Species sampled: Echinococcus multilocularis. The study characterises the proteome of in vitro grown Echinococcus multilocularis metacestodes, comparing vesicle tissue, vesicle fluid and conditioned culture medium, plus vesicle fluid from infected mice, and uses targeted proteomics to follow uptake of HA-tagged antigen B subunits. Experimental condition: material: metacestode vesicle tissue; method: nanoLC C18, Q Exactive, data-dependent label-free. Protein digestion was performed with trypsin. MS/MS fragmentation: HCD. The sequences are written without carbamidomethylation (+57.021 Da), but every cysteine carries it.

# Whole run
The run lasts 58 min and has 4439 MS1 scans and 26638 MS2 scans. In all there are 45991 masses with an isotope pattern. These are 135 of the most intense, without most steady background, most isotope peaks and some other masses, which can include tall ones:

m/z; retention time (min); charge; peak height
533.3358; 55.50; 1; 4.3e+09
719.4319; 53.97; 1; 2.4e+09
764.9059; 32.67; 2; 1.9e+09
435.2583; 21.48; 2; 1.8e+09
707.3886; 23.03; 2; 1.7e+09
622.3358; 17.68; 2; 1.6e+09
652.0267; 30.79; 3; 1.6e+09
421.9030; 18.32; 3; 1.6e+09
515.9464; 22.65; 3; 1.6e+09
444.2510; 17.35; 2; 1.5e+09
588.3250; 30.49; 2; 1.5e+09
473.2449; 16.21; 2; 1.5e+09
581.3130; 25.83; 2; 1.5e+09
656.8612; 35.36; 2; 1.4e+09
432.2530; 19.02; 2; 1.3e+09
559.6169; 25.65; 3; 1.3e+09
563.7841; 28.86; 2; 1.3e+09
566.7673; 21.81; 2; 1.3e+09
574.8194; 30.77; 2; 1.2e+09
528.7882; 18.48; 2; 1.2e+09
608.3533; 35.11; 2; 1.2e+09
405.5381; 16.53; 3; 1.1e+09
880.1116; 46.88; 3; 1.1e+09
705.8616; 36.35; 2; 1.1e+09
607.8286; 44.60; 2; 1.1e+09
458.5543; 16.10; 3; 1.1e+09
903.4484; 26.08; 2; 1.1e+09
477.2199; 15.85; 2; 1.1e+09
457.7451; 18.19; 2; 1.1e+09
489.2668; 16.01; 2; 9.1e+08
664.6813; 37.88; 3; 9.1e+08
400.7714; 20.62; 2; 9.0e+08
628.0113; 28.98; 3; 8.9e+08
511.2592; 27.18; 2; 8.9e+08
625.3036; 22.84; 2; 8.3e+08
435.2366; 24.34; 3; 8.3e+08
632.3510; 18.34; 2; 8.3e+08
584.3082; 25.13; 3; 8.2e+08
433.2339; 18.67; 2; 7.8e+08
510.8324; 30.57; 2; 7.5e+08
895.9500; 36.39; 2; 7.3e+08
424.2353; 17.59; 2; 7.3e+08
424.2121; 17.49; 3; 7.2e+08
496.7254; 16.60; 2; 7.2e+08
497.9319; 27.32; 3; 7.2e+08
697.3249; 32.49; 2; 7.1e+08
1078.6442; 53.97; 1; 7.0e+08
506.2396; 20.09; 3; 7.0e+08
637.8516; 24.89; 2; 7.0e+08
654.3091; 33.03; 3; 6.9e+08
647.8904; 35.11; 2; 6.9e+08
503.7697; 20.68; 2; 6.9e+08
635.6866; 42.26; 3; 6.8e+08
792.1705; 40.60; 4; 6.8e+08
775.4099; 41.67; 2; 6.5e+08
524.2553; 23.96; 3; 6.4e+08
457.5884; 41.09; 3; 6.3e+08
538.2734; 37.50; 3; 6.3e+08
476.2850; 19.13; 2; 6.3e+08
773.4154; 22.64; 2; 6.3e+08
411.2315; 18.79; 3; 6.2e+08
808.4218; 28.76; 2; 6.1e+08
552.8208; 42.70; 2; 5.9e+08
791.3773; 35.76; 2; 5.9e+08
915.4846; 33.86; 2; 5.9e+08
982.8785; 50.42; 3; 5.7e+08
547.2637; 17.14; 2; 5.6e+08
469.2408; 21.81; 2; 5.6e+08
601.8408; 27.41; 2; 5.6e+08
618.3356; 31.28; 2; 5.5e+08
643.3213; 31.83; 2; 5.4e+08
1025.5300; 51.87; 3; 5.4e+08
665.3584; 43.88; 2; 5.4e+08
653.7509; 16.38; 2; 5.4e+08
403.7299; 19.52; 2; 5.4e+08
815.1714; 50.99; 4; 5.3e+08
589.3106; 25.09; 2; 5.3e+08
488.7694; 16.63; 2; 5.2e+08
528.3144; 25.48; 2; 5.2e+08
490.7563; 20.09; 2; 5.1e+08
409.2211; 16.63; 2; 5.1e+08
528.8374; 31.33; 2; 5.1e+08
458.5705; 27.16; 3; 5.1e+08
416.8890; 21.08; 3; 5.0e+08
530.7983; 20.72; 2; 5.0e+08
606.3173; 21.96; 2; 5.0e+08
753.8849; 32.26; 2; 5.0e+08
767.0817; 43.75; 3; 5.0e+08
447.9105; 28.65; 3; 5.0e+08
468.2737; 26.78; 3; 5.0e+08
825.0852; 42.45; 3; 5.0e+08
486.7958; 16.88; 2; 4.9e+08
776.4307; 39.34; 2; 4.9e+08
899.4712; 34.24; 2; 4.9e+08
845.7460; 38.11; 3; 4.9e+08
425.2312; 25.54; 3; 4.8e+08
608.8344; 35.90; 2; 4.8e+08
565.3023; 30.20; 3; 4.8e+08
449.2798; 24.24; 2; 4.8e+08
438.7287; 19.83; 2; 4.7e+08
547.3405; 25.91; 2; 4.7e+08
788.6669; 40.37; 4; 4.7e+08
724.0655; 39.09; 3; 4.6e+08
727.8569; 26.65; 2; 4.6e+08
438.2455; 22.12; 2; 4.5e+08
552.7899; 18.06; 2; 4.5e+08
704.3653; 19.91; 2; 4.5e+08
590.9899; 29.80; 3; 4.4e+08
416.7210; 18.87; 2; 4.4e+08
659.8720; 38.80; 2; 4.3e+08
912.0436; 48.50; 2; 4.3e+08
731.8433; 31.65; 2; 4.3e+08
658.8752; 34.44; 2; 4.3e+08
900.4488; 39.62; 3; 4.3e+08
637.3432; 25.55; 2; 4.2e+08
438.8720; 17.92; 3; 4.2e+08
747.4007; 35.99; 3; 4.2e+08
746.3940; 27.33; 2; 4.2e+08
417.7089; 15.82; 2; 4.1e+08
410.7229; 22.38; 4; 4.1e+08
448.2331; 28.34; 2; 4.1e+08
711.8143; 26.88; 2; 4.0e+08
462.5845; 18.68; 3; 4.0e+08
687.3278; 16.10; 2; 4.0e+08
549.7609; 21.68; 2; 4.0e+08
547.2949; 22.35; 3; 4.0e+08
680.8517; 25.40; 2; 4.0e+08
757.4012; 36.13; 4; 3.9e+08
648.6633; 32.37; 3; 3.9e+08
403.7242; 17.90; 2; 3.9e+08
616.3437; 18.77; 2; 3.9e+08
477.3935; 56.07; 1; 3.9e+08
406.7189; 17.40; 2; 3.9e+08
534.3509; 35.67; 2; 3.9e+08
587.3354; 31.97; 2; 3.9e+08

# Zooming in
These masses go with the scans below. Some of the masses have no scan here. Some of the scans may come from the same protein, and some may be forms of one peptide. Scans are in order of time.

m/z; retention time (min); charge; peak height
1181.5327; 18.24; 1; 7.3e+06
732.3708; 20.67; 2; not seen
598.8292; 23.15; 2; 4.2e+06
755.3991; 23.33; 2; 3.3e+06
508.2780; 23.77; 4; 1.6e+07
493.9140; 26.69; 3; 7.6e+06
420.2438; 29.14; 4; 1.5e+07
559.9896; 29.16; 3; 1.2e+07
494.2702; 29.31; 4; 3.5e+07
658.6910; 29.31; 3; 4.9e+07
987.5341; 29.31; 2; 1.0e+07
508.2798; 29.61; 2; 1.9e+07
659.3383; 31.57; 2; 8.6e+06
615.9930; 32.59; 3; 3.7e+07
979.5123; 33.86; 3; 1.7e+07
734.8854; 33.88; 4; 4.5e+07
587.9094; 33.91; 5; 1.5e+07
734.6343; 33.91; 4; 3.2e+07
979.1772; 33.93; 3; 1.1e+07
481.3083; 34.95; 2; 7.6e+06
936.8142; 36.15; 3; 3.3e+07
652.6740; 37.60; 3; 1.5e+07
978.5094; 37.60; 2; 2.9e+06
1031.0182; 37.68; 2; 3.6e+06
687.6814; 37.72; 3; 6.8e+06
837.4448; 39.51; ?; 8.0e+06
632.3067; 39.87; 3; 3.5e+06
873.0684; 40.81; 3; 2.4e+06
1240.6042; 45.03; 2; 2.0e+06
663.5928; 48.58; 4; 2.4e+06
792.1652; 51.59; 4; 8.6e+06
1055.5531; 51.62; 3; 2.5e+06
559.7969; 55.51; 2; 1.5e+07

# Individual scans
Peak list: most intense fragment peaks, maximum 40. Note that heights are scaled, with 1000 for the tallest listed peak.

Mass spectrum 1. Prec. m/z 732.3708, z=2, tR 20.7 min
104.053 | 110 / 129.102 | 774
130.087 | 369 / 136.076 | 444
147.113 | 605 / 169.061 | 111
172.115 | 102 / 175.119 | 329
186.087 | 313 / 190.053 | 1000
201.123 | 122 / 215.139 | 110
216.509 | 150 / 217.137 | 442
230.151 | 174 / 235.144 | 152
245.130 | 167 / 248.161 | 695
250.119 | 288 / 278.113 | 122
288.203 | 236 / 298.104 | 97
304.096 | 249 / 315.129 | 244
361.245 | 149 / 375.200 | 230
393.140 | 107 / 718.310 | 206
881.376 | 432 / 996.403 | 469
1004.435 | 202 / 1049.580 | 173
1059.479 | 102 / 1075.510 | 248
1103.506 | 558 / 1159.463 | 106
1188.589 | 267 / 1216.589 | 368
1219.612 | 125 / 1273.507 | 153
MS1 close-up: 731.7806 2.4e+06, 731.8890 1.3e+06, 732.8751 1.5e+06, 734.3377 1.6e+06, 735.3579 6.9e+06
Shortlist:
  MLEEDRETVITK - 90%
Identified fragments:
- y1 +K, 147.113
- y2 +T, 248.161
- y3 +I, 361.245
- y10, 1219.612
- b2 +ML, 245.130
- b8, 1004.435
- b9 +V, 1103.506
- b10 +I, 1216.589
- y1-H2O, 129.102
- y1-NH3, 130.087
- y2-H2O, 230.151
- a2, 217.137
- a9, 1075.510
- a10, 1188.589
- imm M, 104.053

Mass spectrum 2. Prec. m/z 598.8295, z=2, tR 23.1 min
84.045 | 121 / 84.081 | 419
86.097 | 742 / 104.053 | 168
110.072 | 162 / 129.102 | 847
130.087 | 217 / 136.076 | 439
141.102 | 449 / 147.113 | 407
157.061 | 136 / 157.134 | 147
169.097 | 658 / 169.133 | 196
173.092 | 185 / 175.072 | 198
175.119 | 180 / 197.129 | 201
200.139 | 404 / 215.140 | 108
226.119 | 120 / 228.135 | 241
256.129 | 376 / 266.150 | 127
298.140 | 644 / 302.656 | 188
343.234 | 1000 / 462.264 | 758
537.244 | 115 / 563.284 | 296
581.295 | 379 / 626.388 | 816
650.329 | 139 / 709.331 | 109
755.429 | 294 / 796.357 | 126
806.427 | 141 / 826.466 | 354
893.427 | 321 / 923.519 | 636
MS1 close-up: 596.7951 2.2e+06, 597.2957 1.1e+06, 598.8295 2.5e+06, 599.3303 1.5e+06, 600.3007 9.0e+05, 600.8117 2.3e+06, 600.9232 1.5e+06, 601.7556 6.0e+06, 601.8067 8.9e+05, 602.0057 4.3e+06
Shortlist:
  SSVPAEPSVPVK - 99%
Identified fragments:
- y1 +K, 147.113
- y3 +PV, 343.234
- y6 +PSV, 626.388
- y7 +E, 755.429
- y8 +A, 826.466
- y9 +P, 923.519
- y9++, 462.264
- b2 +SS, 175.072
- y1-H2O, 129.102
- y1-NH3, 130.087
- b2-H2O, 157.061
- b3-H2O, 256.129
- internal PAE, 298.140
- internal PAEPSV, 581.295
- imm E-H2O, 84.045
- imm K-NH3, 84.081

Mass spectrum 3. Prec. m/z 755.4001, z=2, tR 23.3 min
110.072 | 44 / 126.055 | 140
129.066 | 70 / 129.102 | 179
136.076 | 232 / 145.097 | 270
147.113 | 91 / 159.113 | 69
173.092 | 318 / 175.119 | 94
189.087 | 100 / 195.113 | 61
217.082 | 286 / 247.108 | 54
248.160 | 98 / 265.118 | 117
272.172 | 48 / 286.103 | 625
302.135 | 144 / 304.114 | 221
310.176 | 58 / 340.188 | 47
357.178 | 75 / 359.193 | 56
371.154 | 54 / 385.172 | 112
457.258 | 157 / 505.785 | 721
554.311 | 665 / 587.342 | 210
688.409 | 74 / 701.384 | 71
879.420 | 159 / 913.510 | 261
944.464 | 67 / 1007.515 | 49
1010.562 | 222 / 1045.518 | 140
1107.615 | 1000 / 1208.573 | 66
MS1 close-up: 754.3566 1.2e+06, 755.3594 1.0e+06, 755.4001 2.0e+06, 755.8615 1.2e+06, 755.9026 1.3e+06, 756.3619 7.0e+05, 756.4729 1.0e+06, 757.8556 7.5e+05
Shortlist:
  SESVPPPQTTTLPR - 99%
Identified fragments:
- y1 +R, 175.119
- y2 +P, 272.172
- y8, 913.510
- y8++, 457.258
- y9 +P, 1010.562
- y9++, 505.785
- y10 +P, 1107.615
- y10++, 554.311
- b2 +SE, 217.082
- b3 +S, 304.114
- b3-H2O, 286.103
- b4-H2O, 385.172
- a2, 189.087
- internal PP, 195.113
Likely interfering peptide: TAEYTNENPLETK, 2+, precursor 755.36. Ions: y1 147.113, b2 173.092, y2 248.160, b3 302.135, y5 587.342, y6 701.384, y8 944.464, y9 1045.518, y10 1208.573

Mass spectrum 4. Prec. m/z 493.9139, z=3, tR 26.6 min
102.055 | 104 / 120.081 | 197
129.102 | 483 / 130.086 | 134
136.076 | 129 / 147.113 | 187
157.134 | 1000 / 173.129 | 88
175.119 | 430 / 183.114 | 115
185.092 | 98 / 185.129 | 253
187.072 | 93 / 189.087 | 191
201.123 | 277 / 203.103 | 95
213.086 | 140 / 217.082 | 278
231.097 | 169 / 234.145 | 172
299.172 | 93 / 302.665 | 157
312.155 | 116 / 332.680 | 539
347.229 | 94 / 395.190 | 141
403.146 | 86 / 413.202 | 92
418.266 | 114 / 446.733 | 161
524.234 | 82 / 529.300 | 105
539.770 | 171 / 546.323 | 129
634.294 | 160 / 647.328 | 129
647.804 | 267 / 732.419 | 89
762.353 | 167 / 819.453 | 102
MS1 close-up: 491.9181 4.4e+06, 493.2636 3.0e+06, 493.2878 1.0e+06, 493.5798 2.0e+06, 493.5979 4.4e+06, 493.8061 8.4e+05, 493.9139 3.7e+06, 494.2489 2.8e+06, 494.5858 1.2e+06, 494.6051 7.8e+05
Shortlist:
  ALSEADIDGFRER with an M+1 precursor - 85%
  anything else - 15%
Identified fragments:
- y1 +R, 175.119
- y5++, 332.680
- y7++ +ID, 446.733
- y9++ +AD, 539.770
- y11++ +SE, 647.804
- b2 +AL, 185.129
- y5-NH3, 647.328
- y6-NH3, 762.353
- a2, 157.134
- internal LS-CO, 173.129
- internal LS-H2O, 183.114
- internal AD, 187.072
- internal SE-CO, 189.087
- internal LS, 201.123
- internal SE, 217.082
- internal SEAD, 403.146
- imm E, 102.055
- imm F, 120.081

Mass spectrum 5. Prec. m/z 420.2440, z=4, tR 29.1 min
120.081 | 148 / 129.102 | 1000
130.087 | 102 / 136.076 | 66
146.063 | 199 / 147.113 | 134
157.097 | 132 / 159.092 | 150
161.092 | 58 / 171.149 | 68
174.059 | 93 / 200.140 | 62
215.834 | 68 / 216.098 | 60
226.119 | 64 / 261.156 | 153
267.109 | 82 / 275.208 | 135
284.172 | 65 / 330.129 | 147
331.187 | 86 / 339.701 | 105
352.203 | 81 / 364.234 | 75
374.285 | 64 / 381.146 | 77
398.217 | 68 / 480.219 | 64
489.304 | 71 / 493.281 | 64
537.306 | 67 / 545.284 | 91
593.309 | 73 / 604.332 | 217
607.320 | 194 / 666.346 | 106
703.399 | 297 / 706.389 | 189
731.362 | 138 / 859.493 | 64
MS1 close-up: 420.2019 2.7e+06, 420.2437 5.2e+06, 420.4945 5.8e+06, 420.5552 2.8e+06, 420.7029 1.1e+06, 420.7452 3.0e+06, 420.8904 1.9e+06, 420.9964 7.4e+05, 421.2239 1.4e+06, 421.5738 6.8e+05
Shortlist:
  LIHENVLGVVDDVKK - 99%
Identified fragments:
- y1 +K, 147.113
- y2 +K, 275.208
- y4 +DV, 489.304
- y5 +D, 604.332
- y6 +V, 703.399
- y6++, 352.203
- y8 +GV, 859.493
- b3 +LIH, 364.234
- b4 +E, 493.281
- b5 +N, 607.320
- b6 +V, 706.389
- y1-H2O, 129.102
- y1-NH3, 130.087
- internal VDD, 330.129
- internal HENV, 480.219

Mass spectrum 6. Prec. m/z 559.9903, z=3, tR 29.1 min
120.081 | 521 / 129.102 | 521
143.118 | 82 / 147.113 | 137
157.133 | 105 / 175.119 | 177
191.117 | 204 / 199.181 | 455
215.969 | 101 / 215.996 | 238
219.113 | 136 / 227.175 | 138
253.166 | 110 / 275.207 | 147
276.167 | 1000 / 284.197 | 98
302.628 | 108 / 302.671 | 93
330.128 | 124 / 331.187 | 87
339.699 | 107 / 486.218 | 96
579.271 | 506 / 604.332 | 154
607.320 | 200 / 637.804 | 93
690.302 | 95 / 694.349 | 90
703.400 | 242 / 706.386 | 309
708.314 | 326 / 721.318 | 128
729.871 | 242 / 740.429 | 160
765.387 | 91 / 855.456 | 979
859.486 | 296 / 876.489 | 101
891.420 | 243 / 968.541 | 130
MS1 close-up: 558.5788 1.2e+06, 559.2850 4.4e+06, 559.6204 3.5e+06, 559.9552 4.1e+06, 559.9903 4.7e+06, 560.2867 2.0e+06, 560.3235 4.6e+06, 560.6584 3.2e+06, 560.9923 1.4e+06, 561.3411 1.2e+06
Same neutral mass as scan 5, in a different charge state and at about the same time. Shared peaks include that scan's b5, b6, y1, y2, y5, y6 and y8.
Shortlist:
  LIHENVLGVVDDVKK - 99%
Identified fragments:
- y1 +K, 147.113
- y2 +K, 275.207
- y5 +DDV, 604.332
- y5++, 302.671
- y6 +V, 703.400
- y8 +GV, 859.486
- b2 +LI, 227.175
- b5 +HEN, 607.320
- b6 +V, 706.386
- b8 +LG, 876.489
- y1-H2O, 129.102
- a2, 199.181
- internal VDD, 330.128

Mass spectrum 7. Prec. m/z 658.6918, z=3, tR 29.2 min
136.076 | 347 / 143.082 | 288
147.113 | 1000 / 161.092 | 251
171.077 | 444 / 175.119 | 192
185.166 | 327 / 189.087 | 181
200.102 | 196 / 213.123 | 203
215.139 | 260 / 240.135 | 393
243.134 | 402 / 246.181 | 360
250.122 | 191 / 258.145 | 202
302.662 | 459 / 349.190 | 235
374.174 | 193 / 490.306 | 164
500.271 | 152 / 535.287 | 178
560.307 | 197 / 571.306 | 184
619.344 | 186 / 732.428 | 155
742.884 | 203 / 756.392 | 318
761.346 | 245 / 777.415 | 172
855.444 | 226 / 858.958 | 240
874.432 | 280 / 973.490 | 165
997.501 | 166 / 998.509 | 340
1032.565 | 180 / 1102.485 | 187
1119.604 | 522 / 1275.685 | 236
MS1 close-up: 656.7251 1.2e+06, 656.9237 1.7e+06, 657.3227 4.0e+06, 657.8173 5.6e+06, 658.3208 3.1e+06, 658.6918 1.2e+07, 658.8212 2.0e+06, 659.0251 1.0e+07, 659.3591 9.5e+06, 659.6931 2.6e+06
Shortlist:
  KELEAQGVSGDKLEMLVK - 99%
Identified fragments:
- y1 +K, 147.113
- y2 +V, 246.181
- y4 +ML, 490.306
- y5 +E, 619.344
- y6 +L, 732.428
- y9 +GDK, 1032.565
- y10 +S, 1119.604
- y10++, 560.307
- y12 +GV, 1275.685
- y16++, 858.958
- b2 +KE, 258.145
- b4 +LE, 500.271
- b5 +A, 571.306
- b7 +QG, 756.392
- b8 +V, 855.444
- b14++, 742.884
- b2-H2O, 240.135
- internal AQ, 200.102
- internal EL-CO, 215.139
- internal EL, 243.134
- internal LEM, 374.174

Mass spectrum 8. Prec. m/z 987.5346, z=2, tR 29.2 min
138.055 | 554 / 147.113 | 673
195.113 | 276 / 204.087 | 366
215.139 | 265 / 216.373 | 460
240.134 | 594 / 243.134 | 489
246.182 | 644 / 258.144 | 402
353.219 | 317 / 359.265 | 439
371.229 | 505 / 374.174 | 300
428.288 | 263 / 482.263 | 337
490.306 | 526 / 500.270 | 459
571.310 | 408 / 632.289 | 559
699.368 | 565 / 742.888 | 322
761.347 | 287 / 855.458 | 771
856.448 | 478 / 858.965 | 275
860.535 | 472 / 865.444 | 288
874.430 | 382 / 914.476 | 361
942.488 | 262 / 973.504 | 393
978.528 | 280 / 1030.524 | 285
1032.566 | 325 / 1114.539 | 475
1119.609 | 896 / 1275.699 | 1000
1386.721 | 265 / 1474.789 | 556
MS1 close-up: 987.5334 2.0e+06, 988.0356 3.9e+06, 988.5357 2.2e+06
Same neutral mass as scan 7, in a different charge state and at about the same time. The peaks in common include scan 7's b8, b14++, y1, y2, y4, y10, y12 and y16++.
Shortlist:
  KELEAQGVSGDKLEMLVK - 99%
Identified fragments:
- y1 +K, 147.113
- y2 +V, 246.182
- y3 +L, 359.265
- y4 +M, 490.306
- y7 +KLE, 860.535
- y10 +SGD, 1119.609
- y12 +GV, 1275.699
- y14 +AQ, 1474.789
- y16++ +LE, 858.965
- b2 +KE, 258.144
- b3 +L, 371.229
- b4 +E, 500.270
- b5 +A, 571.310
- b6 +Q, 699.368
- b8 +GV, 855.458
- b9 +S, 942.488
- b11 +GD, 1114.539
- b14++ +KLE, 742.888
- b17++ +MLV, 914.476
- y13-NH3, 1386.721
- b2-H2O, 240.134
- b3-H2O, 353.219
- b4-H2O, 482.263
- precursor-H2O++, 978.528
- internal EL-CO, 215.139
- internal EL, 243.134
- internal LEM, 374.174

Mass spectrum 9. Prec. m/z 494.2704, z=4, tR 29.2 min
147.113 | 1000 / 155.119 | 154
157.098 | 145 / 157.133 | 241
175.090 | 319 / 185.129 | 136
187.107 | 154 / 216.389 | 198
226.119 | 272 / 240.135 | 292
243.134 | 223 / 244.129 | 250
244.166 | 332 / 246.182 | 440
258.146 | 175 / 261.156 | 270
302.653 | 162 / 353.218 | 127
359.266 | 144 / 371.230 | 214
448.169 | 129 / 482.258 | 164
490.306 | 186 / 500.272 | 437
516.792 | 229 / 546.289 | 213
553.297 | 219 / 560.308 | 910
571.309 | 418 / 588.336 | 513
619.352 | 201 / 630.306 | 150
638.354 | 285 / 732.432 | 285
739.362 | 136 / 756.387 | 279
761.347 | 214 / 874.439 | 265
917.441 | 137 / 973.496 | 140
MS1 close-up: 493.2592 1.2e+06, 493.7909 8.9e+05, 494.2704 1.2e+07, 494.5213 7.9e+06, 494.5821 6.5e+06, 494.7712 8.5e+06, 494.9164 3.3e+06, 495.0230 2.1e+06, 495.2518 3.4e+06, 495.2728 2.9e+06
Same neutral mass as scan 7, at another charge and at about the same time. The peaks in common include scan 7's b5, b7, y1, y2, y4, y5, y6 and y10++.
Shortlist:
  KELEAQGVSGDKLEMLVK - 99%
Identified fragments:
- y1 +K, 147.113
- y2 +V, 246.182
- y3 +L, 359.266
- y4 +M, 490.306
- y5 +E, 619.352
- y6 +L, 732.432
- y9++ +GDK, 516.792
- y10++ +S, 560.308
- y12++ +GV, 638.354
- b2 +KE, 258.146
- b3 +L, 371.230
- b4 +E, 500.272
- b5 +A, 571.309
- b7 +QG, 756.387
- b2-H2O, 240.135
- b3-H2O, 353.218
- b4-H2O, 482.258
- b5-H2O, 553.297
- b7-NH3, 739.362
- internal GV, 157.098
- internal VS, 187.107
- internal EL, 243.134
- internal DK, 244.129

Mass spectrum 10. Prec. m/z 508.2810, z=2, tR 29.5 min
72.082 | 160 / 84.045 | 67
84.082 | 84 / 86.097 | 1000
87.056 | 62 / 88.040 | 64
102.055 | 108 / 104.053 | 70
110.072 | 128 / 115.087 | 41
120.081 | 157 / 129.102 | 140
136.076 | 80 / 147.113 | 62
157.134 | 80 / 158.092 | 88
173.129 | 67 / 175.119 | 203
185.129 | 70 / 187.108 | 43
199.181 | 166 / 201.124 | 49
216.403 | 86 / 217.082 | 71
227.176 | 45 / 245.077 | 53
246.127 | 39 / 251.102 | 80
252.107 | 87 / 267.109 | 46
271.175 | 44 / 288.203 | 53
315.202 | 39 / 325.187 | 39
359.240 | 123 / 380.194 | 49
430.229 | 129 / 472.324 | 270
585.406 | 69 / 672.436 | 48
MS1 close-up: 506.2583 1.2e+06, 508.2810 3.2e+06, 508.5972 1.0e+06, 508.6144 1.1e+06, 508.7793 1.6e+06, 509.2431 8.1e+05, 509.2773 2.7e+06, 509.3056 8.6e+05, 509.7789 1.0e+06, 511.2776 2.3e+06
Shortlist:
  REEELALR - 80%
  anything else - 20%
Identified fragments:
- y1 +R, 175.119
- y2 +L, 288.203
- y3 +A, 359.240
- y4 +L, 472.324
- y7++ +EEE, 430.229
- y1-NH3, 158.092
- y2-NH3, 271.175
- internal LA-CO, 157.134
- internal LA, 185.129
- imm E-H2O, 84.045
- imm L/I, 86.097
- imm E, 102.055

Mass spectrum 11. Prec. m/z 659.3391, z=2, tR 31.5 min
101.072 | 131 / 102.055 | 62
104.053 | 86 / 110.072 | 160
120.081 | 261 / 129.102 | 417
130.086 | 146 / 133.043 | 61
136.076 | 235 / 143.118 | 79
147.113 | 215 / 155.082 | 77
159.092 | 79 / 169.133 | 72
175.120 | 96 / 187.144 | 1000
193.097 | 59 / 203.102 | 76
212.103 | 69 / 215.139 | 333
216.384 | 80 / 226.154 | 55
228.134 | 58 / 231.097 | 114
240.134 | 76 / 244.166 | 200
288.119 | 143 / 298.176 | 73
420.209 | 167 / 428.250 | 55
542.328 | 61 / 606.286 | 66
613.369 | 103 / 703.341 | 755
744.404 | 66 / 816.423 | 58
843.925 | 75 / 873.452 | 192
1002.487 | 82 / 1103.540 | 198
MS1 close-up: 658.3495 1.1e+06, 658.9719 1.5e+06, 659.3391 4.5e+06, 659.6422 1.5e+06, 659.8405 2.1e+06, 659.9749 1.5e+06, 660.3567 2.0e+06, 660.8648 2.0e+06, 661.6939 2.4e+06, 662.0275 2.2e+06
Shortlist:
  TLTEGLPWGSEK - 99%
Identified fragments:
- y1 +K, 147.113
- y4 +GSE, 420.209
- y5 +W, 606.286
- y6 +P, 703.341
- y7 +L, 816.423
- y8 +G, 873.452
- y9 +E, 1002.487
- y10 +T, 1103.540
- b2 +TL, 215.139
- y1-H2O, 129.102
- y1-NH3, 130.086
- b3-H2O, 298.176
- a2, 187.144
- internal TE-CO, 203.102
- internal TE, 231.097
- internal TEG, 288.119
- imm E, 102.055
- imm W, 159.092

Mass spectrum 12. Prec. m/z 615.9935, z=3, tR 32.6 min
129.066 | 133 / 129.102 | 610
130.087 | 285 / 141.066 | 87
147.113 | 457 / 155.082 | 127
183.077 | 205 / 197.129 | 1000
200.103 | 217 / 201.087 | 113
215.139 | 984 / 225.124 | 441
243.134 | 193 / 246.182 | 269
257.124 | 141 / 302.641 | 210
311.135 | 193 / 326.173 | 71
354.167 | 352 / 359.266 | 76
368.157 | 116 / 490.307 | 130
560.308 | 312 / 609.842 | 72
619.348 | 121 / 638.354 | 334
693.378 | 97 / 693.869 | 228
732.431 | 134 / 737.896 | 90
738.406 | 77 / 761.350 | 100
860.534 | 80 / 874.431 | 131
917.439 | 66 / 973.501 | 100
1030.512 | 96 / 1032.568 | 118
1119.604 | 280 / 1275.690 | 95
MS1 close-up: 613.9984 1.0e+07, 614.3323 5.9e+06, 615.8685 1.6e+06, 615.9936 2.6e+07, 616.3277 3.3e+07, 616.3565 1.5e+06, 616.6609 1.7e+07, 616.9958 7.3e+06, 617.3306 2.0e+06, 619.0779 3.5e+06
Relative to scan 9, this peptide measures about 128.09 Da lighter. The peaks in common include scan 9's y1, y2, y3, y4, y5, y6, y10++ and y12++. Moved by the same mass: that scan's b3 to 243.134 (b2 here).
Shortlist:
  ELEAQGVSGDKLEMLVK - 99%
Identified fragments:
- y1 +K, 147.113
- y2 +V, 246.182
- y3 +L, 359.266
- y4 +M, 490.307
- y5 +E, 619.348
- y6 +L, 732.431
- y7 +K, 860.534
- y9 +GD, 1032.568
- y10 +S, 1119.604
- y10++, 560.308
- y11++ +V, 609.842
- y12 +G, 1275.690
- y12++, 638.354
- y14++ +AQ, 737.896
- b2 +EL, 243.134
- y1-H2O, 129.102
- y1-NH3, 130.087
- y13-H2O++, 693.378
- y13-NH3++, 693.869
- b2-H2O, 225.124
- b3-H2O, 354.167
- a2, 215.139
- internal EA-H2O, 183.077
- internal AQ, 200.103
- internal EA, 201.087
- internal AQG, 257.124

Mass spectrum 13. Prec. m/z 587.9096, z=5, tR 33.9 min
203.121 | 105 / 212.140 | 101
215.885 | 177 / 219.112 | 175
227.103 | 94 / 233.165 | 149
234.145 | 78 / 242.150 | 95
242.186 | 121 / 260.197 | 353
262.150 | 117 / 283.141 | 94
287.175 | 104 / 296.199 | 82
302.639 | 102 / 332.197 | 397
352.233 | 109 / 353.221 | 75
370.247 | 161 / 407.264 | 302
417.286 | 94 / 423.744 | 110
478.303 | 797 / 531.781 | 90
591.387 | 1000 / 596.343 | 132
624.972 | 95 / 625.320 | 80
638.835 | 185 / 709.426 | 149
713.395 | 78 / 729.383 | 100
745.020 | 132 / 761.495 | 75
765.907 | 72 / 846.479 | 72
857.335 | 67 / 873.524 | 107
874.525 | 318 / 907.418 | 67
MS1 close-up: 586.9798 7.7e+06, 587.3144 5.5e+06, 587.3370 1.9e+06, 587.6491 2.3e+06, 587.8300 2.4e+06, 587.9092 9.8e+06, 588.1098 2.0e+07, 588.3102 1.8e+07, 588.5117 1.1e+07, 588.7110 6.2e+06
Shortlist:
  KLQPEIHSEDVVTSHDGSTNGLIAFIK - 99%
Identified fragments:
- y2 +IK, 260.197
- y3 +F, 407.264
- y4 +A, 478.303
- y5 +I, 591.387
- y5++, 296.199
- y7 +GL, 761.495
- y18+++, 625.320
- b2 +KL, 242.186
- b3 +Q, 370.247
- b5 +PE, 596.343
- b6 +I, 709.426
- b7 +H, 846.479
- b7++, 423.744
- b9++ +SE, 531.781
- b11++ +DV, 638.835
- b17+++, 624.972
- b3-H2O, 352.233
- b3-NH3, 353.221
- internal AF, 219.112
- internal PE, 227.103
- internal LQ, 242.150
- internal IAF, 332.197

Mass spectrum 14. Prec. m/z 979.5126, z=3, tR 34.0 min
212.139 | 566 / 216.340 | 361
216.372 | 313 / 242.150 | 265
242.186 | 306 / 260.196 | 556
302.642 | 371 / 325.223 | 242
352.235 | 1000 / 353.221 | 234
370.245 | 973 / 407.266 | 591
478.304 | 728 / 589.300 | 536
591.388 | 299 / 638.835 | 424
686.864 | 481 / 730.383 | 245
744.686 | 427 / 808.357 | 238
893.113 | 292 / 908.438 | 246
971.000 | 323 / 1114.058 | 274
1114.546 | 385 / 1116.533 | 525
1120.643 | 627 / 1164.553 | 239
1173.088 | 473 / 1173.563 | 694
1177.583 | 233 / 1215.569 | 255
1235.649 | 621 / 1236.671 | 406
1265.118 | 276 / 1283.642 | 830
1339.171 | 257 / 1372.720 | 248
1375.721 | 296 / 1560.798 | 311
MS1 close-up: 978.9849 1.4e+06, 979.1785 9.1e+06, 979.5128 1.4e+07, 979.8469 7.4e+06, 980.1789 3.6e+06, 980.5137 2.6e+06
Shortlist:
  KLQPEIHSEDVVTSHDGSTNGLIAFIK with an M+1 precursor - 99%
Identified fragments:
- y2 +IK, 260.196
- y3 +F, 407.266
- y4 +A, 478.304
- y5 +I, 591.388
- y11, 1120.643
- y12 +D, 1235.649
- y13 +H, 1372.720
- y13++, 686.864
- y14++ +S, 730.383
- y15 +T, 1560.798
- y21++, 1114.058
- y24++ +PEI, 1283.642
- b2 +KL, 242.186
- b3 +Q, 370.245
- b10, 1177.583
- b10++, 589.300
- b11++ +V, 638.835
- b12 +V, 1375.721
- b16++, 908.438
- b21++, 1116.533
- b22++ +L, 1173.088
- b24++ +IA, 1265.118
- y25-NH3++, 1339.171
- b3-H2O, 352.235
- b3-NH3, 353.221
- b22-NH3++, 1164.553
- internal LQ, 242.150

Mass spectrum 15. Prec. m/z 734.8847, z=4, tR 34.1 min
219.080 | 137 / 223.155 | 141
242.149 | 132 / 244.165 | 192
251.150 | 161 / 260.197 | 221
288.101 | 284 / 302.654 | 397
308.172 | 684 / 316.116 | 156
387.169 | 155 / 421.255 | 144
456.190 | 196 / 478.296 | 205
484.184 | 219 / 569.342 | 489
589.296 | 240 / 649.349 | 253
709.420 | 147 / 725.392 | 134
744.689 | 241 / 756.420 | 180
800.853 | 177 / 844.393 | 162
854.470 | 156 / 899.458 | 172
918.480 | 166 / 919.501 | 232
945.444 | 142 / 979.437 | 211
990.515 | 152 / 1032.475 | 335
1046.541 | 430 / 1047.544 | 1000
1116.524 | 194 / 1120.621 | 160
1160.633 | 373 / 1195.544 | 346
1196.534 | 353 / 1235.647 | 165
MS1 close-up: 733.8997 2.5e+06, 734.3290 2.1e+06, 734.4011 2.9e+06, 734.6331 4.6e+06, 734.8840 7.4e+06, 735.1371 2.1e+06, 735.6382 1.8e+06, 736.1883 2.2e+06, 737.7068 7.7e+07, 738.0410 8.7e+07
Shortlist:
  KLQPEIHSEDVVTSHDGSTNGLIAFIK with an M+1 precursor - 85%
  anything else - 15%
Identified fragments:
- y2 +IK, 260.197
- y4 +AF, 478.296
- y11, 1120.621
- y12 +D, 1235.647
- b6, 709.420
- b10++, 589.296
- b21++, 1116.524
- b21+++, 744.689
- b16-H2O++, 899.458

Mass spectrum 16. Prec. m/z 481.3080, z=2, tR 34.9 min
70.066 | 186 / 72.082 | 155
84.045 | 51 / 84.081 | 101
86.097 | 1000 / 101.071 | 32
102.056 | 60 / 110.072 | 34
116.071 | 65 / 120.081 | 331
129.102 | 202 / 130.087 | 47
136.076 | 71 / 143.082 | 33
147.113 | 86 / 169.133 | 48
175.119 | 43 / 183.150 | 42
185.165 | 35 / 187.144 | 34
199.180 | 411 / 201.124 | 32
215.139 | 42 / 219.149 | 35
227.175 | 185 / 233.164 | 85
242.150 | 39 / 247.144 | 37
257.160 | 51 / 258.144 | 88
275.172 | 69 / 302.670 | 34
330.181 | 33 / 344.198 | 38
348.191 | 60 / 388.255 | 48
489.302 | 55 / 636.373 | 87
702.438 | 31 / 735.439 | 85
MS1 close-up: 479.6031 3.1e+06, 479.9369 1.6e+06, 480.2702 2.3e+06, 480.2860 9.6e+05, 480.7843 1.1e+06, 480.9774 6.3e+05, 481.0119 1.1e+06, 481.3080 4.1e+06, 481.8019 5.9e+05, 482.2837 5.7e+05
Shortlist:
  LLVFTLQK - 99%
Identified fragments:
- y1 +K, 147.113
- y2 +Q, 275.172
- y3 +L, 388.255
- y4 +T, 489.302
- y5 +F, 636.373
- y6 +V, 735.439
- b2 +LL, 227.175
- y1-H2O, 129.102
- y1-NH3, 130.087
- y2-H2O, 257.160
- y2-NH3, 258.144
- a2, 199.180
- internal TL-CO, 187.144
- internal TL, 215.139
- internal VF-CO, 219.149
- internal LQ, 242.150
- internal VF, 247.144
- internal VFT-H2O, 330.181
- internal VFT, 348.191
- imm V, 72.082
- imm Q-NH3, 84.045
- imm K-NH3, 84.081
- imm L/I, 86.097
- imm Q, 101.071
- imm F, 120.081

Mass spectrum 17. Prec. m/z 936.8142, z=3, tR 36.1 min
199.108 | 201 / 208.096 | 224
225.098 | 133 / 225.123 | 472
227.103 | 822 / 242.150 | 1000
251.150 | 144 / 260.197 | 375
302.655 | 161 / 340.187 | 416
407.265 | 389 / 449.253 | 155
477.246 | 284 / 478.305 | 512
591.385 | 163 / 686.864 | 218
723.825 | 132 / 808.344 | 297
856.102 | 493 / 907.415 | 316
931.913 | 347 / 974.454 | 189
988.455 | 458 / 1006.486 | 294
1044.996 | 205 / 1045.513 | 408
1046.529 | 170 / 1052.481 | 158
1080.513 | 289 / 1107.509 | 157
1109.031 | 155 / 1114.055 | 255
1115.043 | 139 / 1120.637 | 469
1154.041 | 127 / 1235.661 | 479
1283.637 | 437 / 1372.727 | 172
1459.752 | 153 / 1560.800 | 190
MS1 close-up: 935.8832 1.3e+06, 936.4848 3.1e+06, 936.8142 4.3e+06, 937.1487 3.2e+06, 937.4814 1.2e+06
Shortlist:
  LQPEIHSEDVVTSHDGSTNGLIAFIK with an M+1 precursor - 99%
Identified fragments:
- y2 +IK, 260.197
- y3 +F, 407.265
- y4 +A, 478.305
- y5 +I, 591.385
- y11, 1120.637
- y12 +D, 1235.661
- y13 +H, 1372.727
- y13++, 686.864
- y14 +S, 1459.752
- y15 +T, 1560.800
- y20++, 1045.513
- y21++ +H, 1114.055
- y24++ +PEI, 1283.637
- y24+++, 856.102
- b2 +LQ, 242.150
- b20++, 1052.481
- b21++ +L, 1109.031
- b2-NH3, 225.123
- b17-H2O++, 907.415
- internal PE-CO, 199.108
- internal HS, 225.098
- internal PE, 227.103
- internal IH, 251.150
- internal PEI, 340.187
- internal PEIH, 477.246

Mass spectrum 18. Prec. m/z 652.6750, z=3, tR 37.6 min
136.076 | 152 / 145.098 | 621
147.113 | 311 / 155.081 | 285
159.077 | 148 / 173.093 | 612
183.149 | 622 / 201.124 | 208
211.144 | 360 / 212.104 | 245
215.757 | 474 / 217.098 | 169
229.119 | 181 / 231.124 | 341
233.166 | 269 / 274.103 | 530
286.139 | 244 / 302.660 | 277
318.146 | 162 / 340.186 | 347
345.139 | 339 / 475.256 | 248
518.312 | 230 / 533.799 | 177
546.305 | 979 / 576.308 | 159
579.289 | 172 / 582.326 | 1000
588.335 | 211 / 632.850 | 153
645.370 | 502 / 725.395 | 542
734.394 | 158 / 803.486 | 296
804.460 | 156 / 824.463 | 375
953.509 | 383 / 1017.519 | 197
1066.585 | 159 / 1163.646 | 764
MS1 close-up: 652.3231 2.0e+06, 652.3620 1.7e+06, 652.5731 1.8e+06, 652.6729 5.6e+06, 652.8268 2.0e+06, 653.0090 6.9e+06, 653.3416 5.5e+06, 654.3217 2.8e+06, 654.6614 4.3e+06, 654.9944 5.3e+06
Shortlist:
  ATGDLFSTPLEVHIDNVK - 99%
Identified fragments:
- y1 +K, 147.113
- y4 +DNV, 475.256
- y5 +I, 588.335
- y6 +H, 725.395
- y7 +V, 824.463
- y8 +E, 953.509
- y9 +L, 1066.585
- y9++, 533.799
- y10 +P, 1163.646
- y10++, 582.326
- y11++ +T, 632.850
- y15+++, 576.308
- b2 +AT, 173.093
- b4 +GD, 345.139
- b2-H2O, 155.081
- b3-H2O, 212.104
- a2, 145.098
- internal TG, 159.077
- internal PL-CO, 183.149
- internal DL-CO, 201.124
- internal PL, 211.144
- internal DL, 229.119
- internal TGD, 274.103
- internal GDL, 286.139
- internal PLE, 340.186

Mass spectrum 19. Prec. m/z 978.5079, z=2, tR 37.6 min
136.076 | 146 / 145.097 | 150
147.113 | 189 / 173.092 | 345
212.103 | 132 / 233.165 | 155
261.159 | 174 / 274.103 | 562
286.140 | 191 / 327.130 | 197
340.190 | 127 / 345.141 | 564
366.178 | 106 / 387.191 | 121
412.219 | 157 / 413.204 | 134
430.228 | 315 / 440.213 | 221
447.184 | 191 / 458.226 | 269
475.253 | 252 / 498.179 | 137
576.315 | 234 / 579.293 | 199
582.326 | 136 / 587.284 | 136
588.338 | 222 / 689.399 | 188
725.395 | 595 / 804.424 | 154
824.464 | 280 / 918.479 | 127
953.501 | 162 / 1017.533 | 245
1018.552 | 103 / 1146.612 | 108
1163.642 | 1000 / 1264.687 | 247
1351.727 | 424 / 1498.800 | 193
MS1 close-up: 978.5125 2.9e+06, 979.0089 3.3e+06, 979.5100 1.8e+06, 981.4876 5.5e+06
The same neutral mass as scan 18, in a different charge state and at about the same time. The peaks in common include scan 18's y1, y4, y5, y6, y7, y8, y10 and y10++.
Shortlist:
  ATGDLFSTPLEVHIDNVK - 99%
Identified fragments:
- y1 +K, 147.113
- y4 +DNV, 475.253
- y5 +I, 588.338
- y6 +H, 725.395
- y7 +V, 824.464
- y8 +E, 953.501
- y10 +PL, 1163.642
- y10++, 582.326
- y11 +T, 1264.687
- y12 +S, 1351.727
- y13 +F, 1498.800
- b2 +AT, 173.092
- b4 +GD, 345.141
- b5 +L, 458.226
- y10-NH3, 1146.612
- b3-H2O, 212.103
- b4-H2O, 327.130
- b5-H2O, 440.213
- b6-H2O, 587.284
- a2, 145.097
- a5, 430.228
- internal LF-CO, 233.165
- internal LF, 261.159
- internal TGD, 274.103
- internal GDL, 286.140
- internal PLE, 340.190
- internal EVH, 366.178
- internal TGDL, 387.191
- internal PLEVH, 576.315
- internal PLEVHI, 689.399

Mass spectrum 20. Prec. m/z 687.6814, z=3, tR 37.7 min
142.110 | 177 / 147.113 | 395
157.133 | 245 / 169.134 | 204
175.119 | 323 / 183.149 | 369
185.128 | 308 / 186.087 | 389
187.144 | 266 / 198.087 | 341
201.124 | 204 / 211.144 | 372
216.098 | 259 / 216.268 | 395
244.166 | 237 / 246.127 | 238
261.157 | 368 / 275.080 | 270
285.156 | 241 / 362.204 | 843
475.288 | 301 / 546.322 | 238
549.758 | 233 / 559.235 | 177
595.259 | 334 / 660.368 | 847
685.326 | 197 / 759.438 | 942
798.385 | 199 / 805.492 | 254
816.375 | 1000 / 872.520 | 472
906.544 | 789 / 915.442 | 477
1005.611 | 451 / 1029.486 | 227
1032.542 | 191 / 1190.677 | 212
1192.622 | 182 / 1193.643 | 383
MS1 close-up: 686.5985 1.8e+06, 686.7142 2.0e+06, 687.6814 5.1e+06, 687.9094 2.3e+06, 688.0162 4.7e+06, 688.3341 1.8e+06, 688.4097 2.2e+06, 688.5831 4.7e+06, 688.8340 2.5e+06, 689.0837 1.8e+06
Shortlist:
  SGIKGEDEVNCLVNAITNK - 99%
Identified fragments:
- y1 +K, 147.113
- y2 +N, 261.157
- y3 +T, 362.204
- y4 +I, 475.288
- y5 +A, 546.322
- y6 +N, 660.368
- y7 +V, 759.438
- y8 +L, 872.520
- b8, 816.375
- b9 +V, 915.442
- b10 +N, 1029.486
- b11++ +C, 595.259
- internal AI-CO, 157.133
- internal AI, 185.128
- internal NA, 186.087
- internal TN-H2O, 198.087
- internal TN, 216.098
- internal NC, 275.080
- internal VNA, 285.156

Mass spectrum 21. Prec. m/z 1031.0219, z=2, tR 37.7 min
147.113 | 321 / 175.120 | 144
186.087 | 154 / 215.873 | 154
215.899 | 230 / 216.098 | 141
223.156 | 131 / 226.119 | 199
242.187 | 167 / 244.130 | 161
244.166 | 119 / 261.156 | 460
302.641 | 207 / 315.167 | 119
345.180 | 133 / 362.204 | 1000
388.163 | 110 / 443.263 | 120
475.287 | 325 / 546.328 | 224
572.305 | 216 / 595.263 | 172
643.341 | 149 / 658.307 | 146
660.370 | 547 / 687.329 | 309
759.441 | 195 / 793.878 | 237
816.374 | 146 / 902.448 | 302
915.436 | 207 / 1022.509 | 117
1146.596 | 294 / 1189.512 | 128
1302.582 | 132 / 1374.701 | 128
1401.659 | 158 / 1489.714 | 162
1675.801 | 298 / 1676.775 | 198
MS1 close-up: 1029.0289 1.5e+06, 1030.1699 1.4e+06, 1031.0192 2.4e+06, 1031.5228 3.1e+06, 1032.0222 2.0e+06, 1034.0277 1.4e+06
The same neutral mass as scan 20, at another charge and at about the same time. The peaks in common include that scan's b11++, y1, y2, y3, y4, y5, y6 and y7.
Shortlist:
  SGIKGEDEVNCLVNAITNK - 99%
Identified fragments:
- y1 +K, 147.113
- y2 +N, 261.156
- y3 +T, 362.204
- y4 +I, 475.287
- y5 +A, 546.328
- y6 +N, 660.370
- y7 +V, 759.441
- y10 +NCL, 1146.596
- y12 +EV, 1374.701
- y13 +D, 1489.714
- y15 +GE, 1675.801
- y16++ +K, 902.448
- b5, 443.263
- b6 +E, 572.305
- b7 +D, 687.329
- b8 +E, 816.374
- b9 +V, 915.436
- b11 +NC, 1189.512
- b11++, 595.263
- b12 +L, 1302.582
- b13 +V, 1401.659
- b15++ +NA, 793.878
- y2-NH3, 244.130
- y3-NH3, 345.180
- y6-NH3, 643.341
- precursor-NH3++, 1022.509
- internal NA, 186.087
- internal TN, 216.098
- internal IK, 242.187
- internal KGE, 315.167
- internal NCL, 388.163

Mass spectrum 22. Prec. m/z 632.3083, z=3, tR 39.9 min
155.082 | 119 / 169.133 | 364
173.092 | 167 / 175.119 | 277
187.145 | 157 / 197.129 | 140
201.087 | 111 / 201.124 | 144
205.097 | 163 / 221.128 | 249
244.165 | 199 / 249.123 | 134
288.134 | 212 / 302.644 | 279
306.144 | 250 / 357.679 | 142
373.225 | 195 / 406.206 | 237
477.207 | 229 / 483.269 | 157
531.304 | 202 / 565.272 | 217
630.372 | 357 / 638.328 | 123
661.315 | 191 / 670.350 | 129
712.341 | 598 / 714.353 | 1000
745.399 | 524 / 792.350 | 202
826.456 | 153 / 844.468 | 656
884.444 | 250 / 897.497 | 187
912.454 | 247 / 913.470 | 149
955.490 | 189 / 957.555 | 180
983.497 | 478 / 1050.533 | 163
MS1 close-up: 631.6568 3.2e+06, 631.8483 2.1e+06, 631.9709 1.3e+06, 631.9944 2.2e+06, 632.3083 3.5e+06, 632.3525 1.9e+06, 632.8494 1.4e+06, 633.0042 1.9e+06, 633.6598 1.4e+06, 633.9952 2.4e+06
Shortlist:
  EAIRDAIDAFMNSDTPK with an M+1 precursor - 90%
Identified fragments:
- y2 +PK, 244.165
- y6, 661.315
- y7 +M, 792.350
- b2 +EA, 201.087
- b8, 884.444
- b9 +A, 955.490
- b6-H2O, 638.328
- a2, 173.092

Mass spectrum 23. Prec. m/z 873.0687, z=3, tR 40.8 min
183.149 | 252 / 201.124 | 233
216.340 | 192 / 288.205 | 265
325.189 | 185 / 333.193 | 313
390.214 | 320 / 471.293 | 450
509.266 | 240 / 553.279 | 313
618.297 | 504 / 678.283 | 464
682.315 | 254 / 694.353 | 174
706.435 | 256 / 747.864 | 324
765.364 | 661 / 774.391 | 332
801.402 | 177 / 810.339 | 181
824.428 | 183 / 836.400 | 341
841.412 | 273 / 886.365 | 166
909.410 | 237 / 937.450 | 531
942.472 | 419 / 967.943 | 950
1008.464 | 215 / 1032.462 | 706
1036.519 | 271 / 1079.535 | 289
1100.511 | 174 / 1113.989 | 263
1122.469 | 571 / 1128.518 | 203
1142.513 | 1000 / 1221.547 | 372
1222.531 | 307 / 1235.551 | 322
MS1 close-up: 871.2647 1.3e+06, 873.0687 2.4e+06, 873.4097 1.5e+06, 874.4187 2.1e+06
Shortlist:
  SATDFSNYPSPPMSVVTAFGGNSQR - 90%
Identified fragments:
- y3 +SQR, 390.214
- y6 +GGN, 618.297
- y7 +F, 765.364
- y8 +A, 836.400
- y9 +T, 937.450
- y10 +V, 1036.519
- y15++, 774.391
- b8, 886.365
- y23-NH3++, 1221.547
Likely interfering peptide: YNREDSLEDLERELGDEYGWK, 3+, precursor 872.73. Ions: y2 333.193, y4 553.279, b5 678.283, b9 1122.469, b10 1235.551

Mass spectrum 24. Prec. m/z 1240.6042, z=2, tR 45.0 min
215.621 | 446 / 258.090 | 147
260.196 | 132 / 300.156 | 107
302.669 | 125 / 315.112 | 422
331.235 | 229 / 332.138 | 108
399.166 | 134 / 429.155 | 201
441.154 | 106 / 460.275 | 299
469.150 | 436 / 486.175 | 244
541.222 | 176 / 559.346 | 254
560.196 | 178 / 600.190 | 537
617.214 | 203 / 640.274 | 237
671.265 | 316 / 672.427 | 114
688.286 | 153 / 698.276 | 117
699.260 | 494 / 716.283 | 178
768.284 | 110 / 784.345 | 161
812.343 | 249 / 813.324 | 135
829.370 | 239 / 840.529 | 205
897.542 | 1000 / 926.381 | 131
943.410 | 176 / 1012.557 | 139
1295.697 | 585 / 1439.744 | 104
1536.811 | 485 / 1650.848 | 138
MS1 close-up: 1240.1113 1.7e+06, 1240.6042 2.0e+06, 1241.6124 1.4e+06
Shortlist: no peptide assigned

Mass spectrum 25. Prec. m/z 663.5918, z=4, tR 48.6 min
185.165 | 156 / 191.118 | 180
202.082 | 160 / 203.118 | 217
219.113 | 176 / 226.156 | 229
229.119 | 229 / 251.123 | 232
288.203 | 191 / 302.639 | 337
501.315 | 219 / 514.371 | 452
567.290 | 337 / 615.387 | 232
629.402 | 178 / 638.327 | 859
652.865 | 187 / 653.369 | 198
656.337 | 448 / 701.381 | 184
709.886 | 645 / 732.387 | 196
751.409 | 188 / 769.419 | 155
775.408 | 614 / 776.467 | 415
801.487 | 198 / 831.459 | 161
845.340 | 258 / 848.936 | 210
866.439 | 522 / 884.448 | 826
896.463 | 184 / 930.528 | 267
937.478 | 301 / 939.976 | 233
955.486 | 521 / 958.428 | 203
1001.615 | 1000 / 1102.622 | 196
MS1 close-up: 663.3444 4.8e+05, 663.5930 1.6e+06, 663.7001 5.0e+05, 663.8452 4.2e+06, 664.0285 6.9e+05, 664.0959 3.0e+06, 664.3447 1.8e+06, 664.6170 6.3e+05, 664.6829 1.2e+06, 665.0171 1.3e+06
Shortlist:
  EAIRDAIDAFMNSDTPKFDLLLR - 99%
Identified fragments:
- y2 +LR, 288.203
- y4 +LL, 514.371
- y5 +D, 629.402
- y6 +F, 776.467
- y8 +PK, 1001.615
- y8++, 501.315
- y11++ +SDT, 652.865
- y12++ +N, 709.886
- y13++ +M, 775.408
- y14++ +F, 848.936
- b6, 656.337
- b7 +I, 769.419
- b8 +D, 884.448
- b9 +A, 955.486
- b5-H2O, 567.290
- b6-H2O, 638.327
- b7-H2O, 751.409
- b8-H2O, 866.439
- b9-H2O, 937.478
- internal AF-CO, 191.118
- internal NS, 202.082
- internal AF, 219.113
- internal PK, 226.156
- internal ID, 229.119
- y11++ isotope, 653.369
Likely interfering peptide: GHYTEGAELVESVLDVIR, 3+, precursor 663.01. Ions: y5 615.387, y7 801.487, b8 845.340, y8 930.528, b9 958.428

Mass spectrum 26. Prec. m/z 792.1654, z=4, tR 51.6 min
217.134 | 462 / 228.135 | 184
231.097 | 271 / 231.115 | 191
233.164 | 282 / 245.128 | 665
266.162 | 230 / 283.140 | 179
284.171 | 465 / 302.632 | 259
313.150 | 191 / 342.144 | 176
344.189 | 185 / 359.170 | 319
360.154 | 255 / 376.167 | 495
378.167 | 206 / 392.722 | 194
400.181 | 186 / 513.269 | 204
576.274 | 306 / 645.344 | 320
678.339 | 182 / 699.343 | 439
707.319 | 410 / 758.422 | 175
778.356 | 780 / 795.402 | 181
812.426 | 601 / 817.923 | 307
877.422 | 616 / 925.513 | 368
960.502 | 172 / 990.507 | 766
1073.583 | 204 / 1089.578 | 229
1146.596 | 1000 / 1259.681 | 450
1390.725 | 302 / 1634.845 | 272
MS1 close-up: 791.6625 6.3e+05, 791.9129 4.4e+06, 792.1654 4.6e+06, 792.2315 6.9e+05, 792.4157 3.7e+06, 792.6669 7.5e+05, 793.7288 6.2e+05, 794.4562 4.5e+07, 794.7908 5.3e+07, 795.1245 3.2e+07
Shortlist:
  GNKPTNSIIFTELNPFMLGVIVAMYEHK with an M+2 precursor - 95%
Identified fragments:
- y2 +HK, 284.171
- y4 +YE, 576.274
- y5 +M, 707.319
- y6 +A, 778.356
- y7 +V, 877.422
- y8 +I, 990.507
- y9 +V, 1089.578
- y10 +G, 1146.596
- y11 +L, 1259.681
- y12 +M, 1390.725
- y13+++ +F, 513.269
- y14 +P, 1634.845
- y14++, 817.923
- b7, 699.343
- b8 +I, 812.426
- b9 +I, 925.513
- y2-H2O, 266.162
- b3-NH3, 283.140
- b8-NH3, 795.402
- internal PF-CO, 217.134
- internal LN, 228.135
- internal TE, 231.097
- internal PF, 245.128
- internal PTN, 313.150
- internal NPF, 359.170
- internal FTE-H2O, 360.154
- internal PFM, 376.167
- internal FTE, 378.167
- internal PTNS, 400.181
- internal PFMLGV, 645.344

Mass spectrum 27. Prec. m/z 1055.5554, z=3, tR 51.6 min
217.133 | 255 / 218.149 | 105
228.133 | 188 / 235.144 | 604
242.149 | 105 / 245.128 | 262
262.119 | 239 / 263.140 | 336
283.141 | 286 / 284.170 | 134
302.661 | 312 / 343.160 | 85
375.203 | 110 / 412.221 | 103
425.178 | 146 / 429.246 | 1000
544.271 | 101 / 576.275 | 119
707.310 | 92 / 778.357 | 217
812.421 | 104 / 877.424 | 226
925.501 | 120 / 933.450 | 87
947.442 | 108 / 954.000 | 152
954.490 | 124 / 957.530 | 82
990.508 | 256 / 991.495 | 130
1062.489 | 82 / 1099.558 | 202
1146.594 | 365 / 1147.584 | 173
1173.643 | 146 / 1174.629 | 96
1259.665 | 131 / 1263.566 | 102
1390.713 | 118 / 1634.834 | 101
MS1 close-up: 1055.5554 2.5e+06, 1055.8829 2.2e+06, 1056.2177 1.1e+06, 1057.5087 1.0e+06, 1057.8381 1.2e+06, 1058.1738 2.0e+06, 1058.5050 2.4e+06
Shortlist:
  GNKPTNSIIFTELNPFMLGVIVAMYEHK with an M+1 precursor - 90%
Identified fragments:
- y2 +HK, 284.170
- y4 +YE, 576.275
- y5 +M, 707.310
- y6 +A, 778.357
- y7 +V, 877.424
- y8 +I, 990.508
- y10 +GV, 1146.594
- y11 +L, 1259.665
- y12 +M, 1390.713
- y14 +PF, 1634.834
- b8, 812.421
- b9 +I, 925.501
- b11 +FT, 1173.643
- b3-NH3, 283.141

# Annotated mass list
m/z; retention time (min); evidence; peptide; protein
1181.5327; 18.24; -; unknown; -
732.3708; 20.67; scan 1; MLEEDRETVITK; Initiation factor eif gamma (A0A068YAJ6)
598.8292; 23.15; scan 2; SSVPAEPSVPVK; Initiation factor eif gamma (A0A068YAJ6)
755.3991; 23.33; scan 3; SESVPPPQTTTLPR; Initiation factor eif gamma (A0A068YAJ6)
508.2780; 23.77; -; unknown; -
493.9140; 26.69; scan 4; ALSEADIDGFRER with an M+1 precursor; Initiation factor eif gamma (A0A068YAJ6)
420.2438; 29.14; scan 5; LIHENVLGVVDDVKK; Initiation factor eif gamma (A0A068YAJ6)
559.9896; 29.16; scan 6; LIHENVLGVVDDVKK; Initiation factor eif gamma (A0A068YAJ6)
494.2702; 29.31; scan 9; KELEAQGVSGDKLEMLVK; PGI
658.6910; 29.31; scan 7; KELEAQGVSGDKLEMLVK; PGI
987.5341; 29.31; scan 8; KELEAQGVSGDKLEMLVK; PGI
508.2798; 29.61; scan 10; REEELALR (uncertain); -
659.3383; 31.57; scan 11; TLTEGLPWGSEK; Initiation factor eif gamma (A0A068YAJ6)
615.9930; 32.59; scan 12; ELEAQGVSGDKLEMLVK; PGI
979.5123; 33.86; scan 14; KLQPEIHSEDVVTSHDGSTNGLIAFIK with an M+1 precursor; PGI
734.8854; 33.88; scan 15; KLQPEIHSEDVVTSHDGSTNGLIAFIK with an M+1 precursor; PGI
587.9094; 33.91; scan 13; KLQPEIHSEDVVTSHDGSTNGLIAFIK; PGI
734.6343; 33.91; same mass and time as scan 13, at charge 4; KLQPEIHSEDVVTSHDGSTNGLIAFIK; PGI
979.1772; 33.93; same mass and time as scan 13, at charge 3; KLQPEIHSEDVVTSHDGSTNGLIAFIK; PGI
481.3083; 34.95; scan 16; LLVFTLQK; Initiation factor eif gamma (A0A068YAJ6)
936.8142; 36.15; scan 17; LQPEIHSEDVVTSHDGSTNGLIAFIK with an M+1 precursor; PGI
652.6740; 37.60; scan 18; ATGDLFSTPLEVHIDNVK; Initiation factor eif gamma (A0A068YAJ6)
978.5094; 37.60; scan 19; ATGDLFSTPLEVHIDNVK; Initiation factor eif gamma (A0A068YAJ6)
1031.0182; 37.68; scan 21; SGIKGEDEVNCLVNAITNK; Initiation factor eif gamma (A0A068YAJ6)
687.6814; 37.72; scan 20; SGIKGEDEVNCLVNAITNK; Initiation factor eif gamma (A0A068YAJ6)
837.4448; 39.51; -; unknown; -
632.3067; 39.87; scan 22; EAIRDAIDAFMNSDTPK with an M+1 precursor; Initiation factor eif gamma (A0A068YAJ6)
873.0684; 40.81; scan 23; SATDFSNYPSPPMSVVTAFGGNSQR; Initiation factor eif gamma (A0A068YAJ6)
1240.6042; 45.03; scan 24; unknown; -
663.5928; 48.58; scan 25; EAIRDAIDAFMNSDTPKFDLLLR; Initiation factor eif gamma (A0A068YAJ6)
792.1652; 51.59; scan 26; GNKPTNSIIFTELNPFMLGVIVAMYEHK with an M+2 precursor; PGI
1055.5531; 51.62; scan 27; GNKPTNSIIFTELNPFMLGVIVAMYEHK with an M+1 precursor; PGI
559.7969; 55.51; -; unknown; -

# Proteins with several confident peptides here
- Scans 1, 2, 3, 4, 5, 6, 11, 16, 18, 19, 20, 21, 22, 23 and 25: 12 peptides of Initiation factor eif gamma (EmuJ_000683000, A0A068YAJ6). These scans cover residues 170-181, 318-342, 403-436, 453-465, 469-486, 504-515, 617-630, 745-767, 892-903 and 1023-1030 of its 1082 residues.
- Scans 7, 8, 9, 12, 13, 14, 15, 17, 26 and 27: 5 peptides of Glucose-6-phosphate isomerase (PGI, A7LKP5). These scans cover residues 438-455, 461-488 and 515-541 of its 547 residues.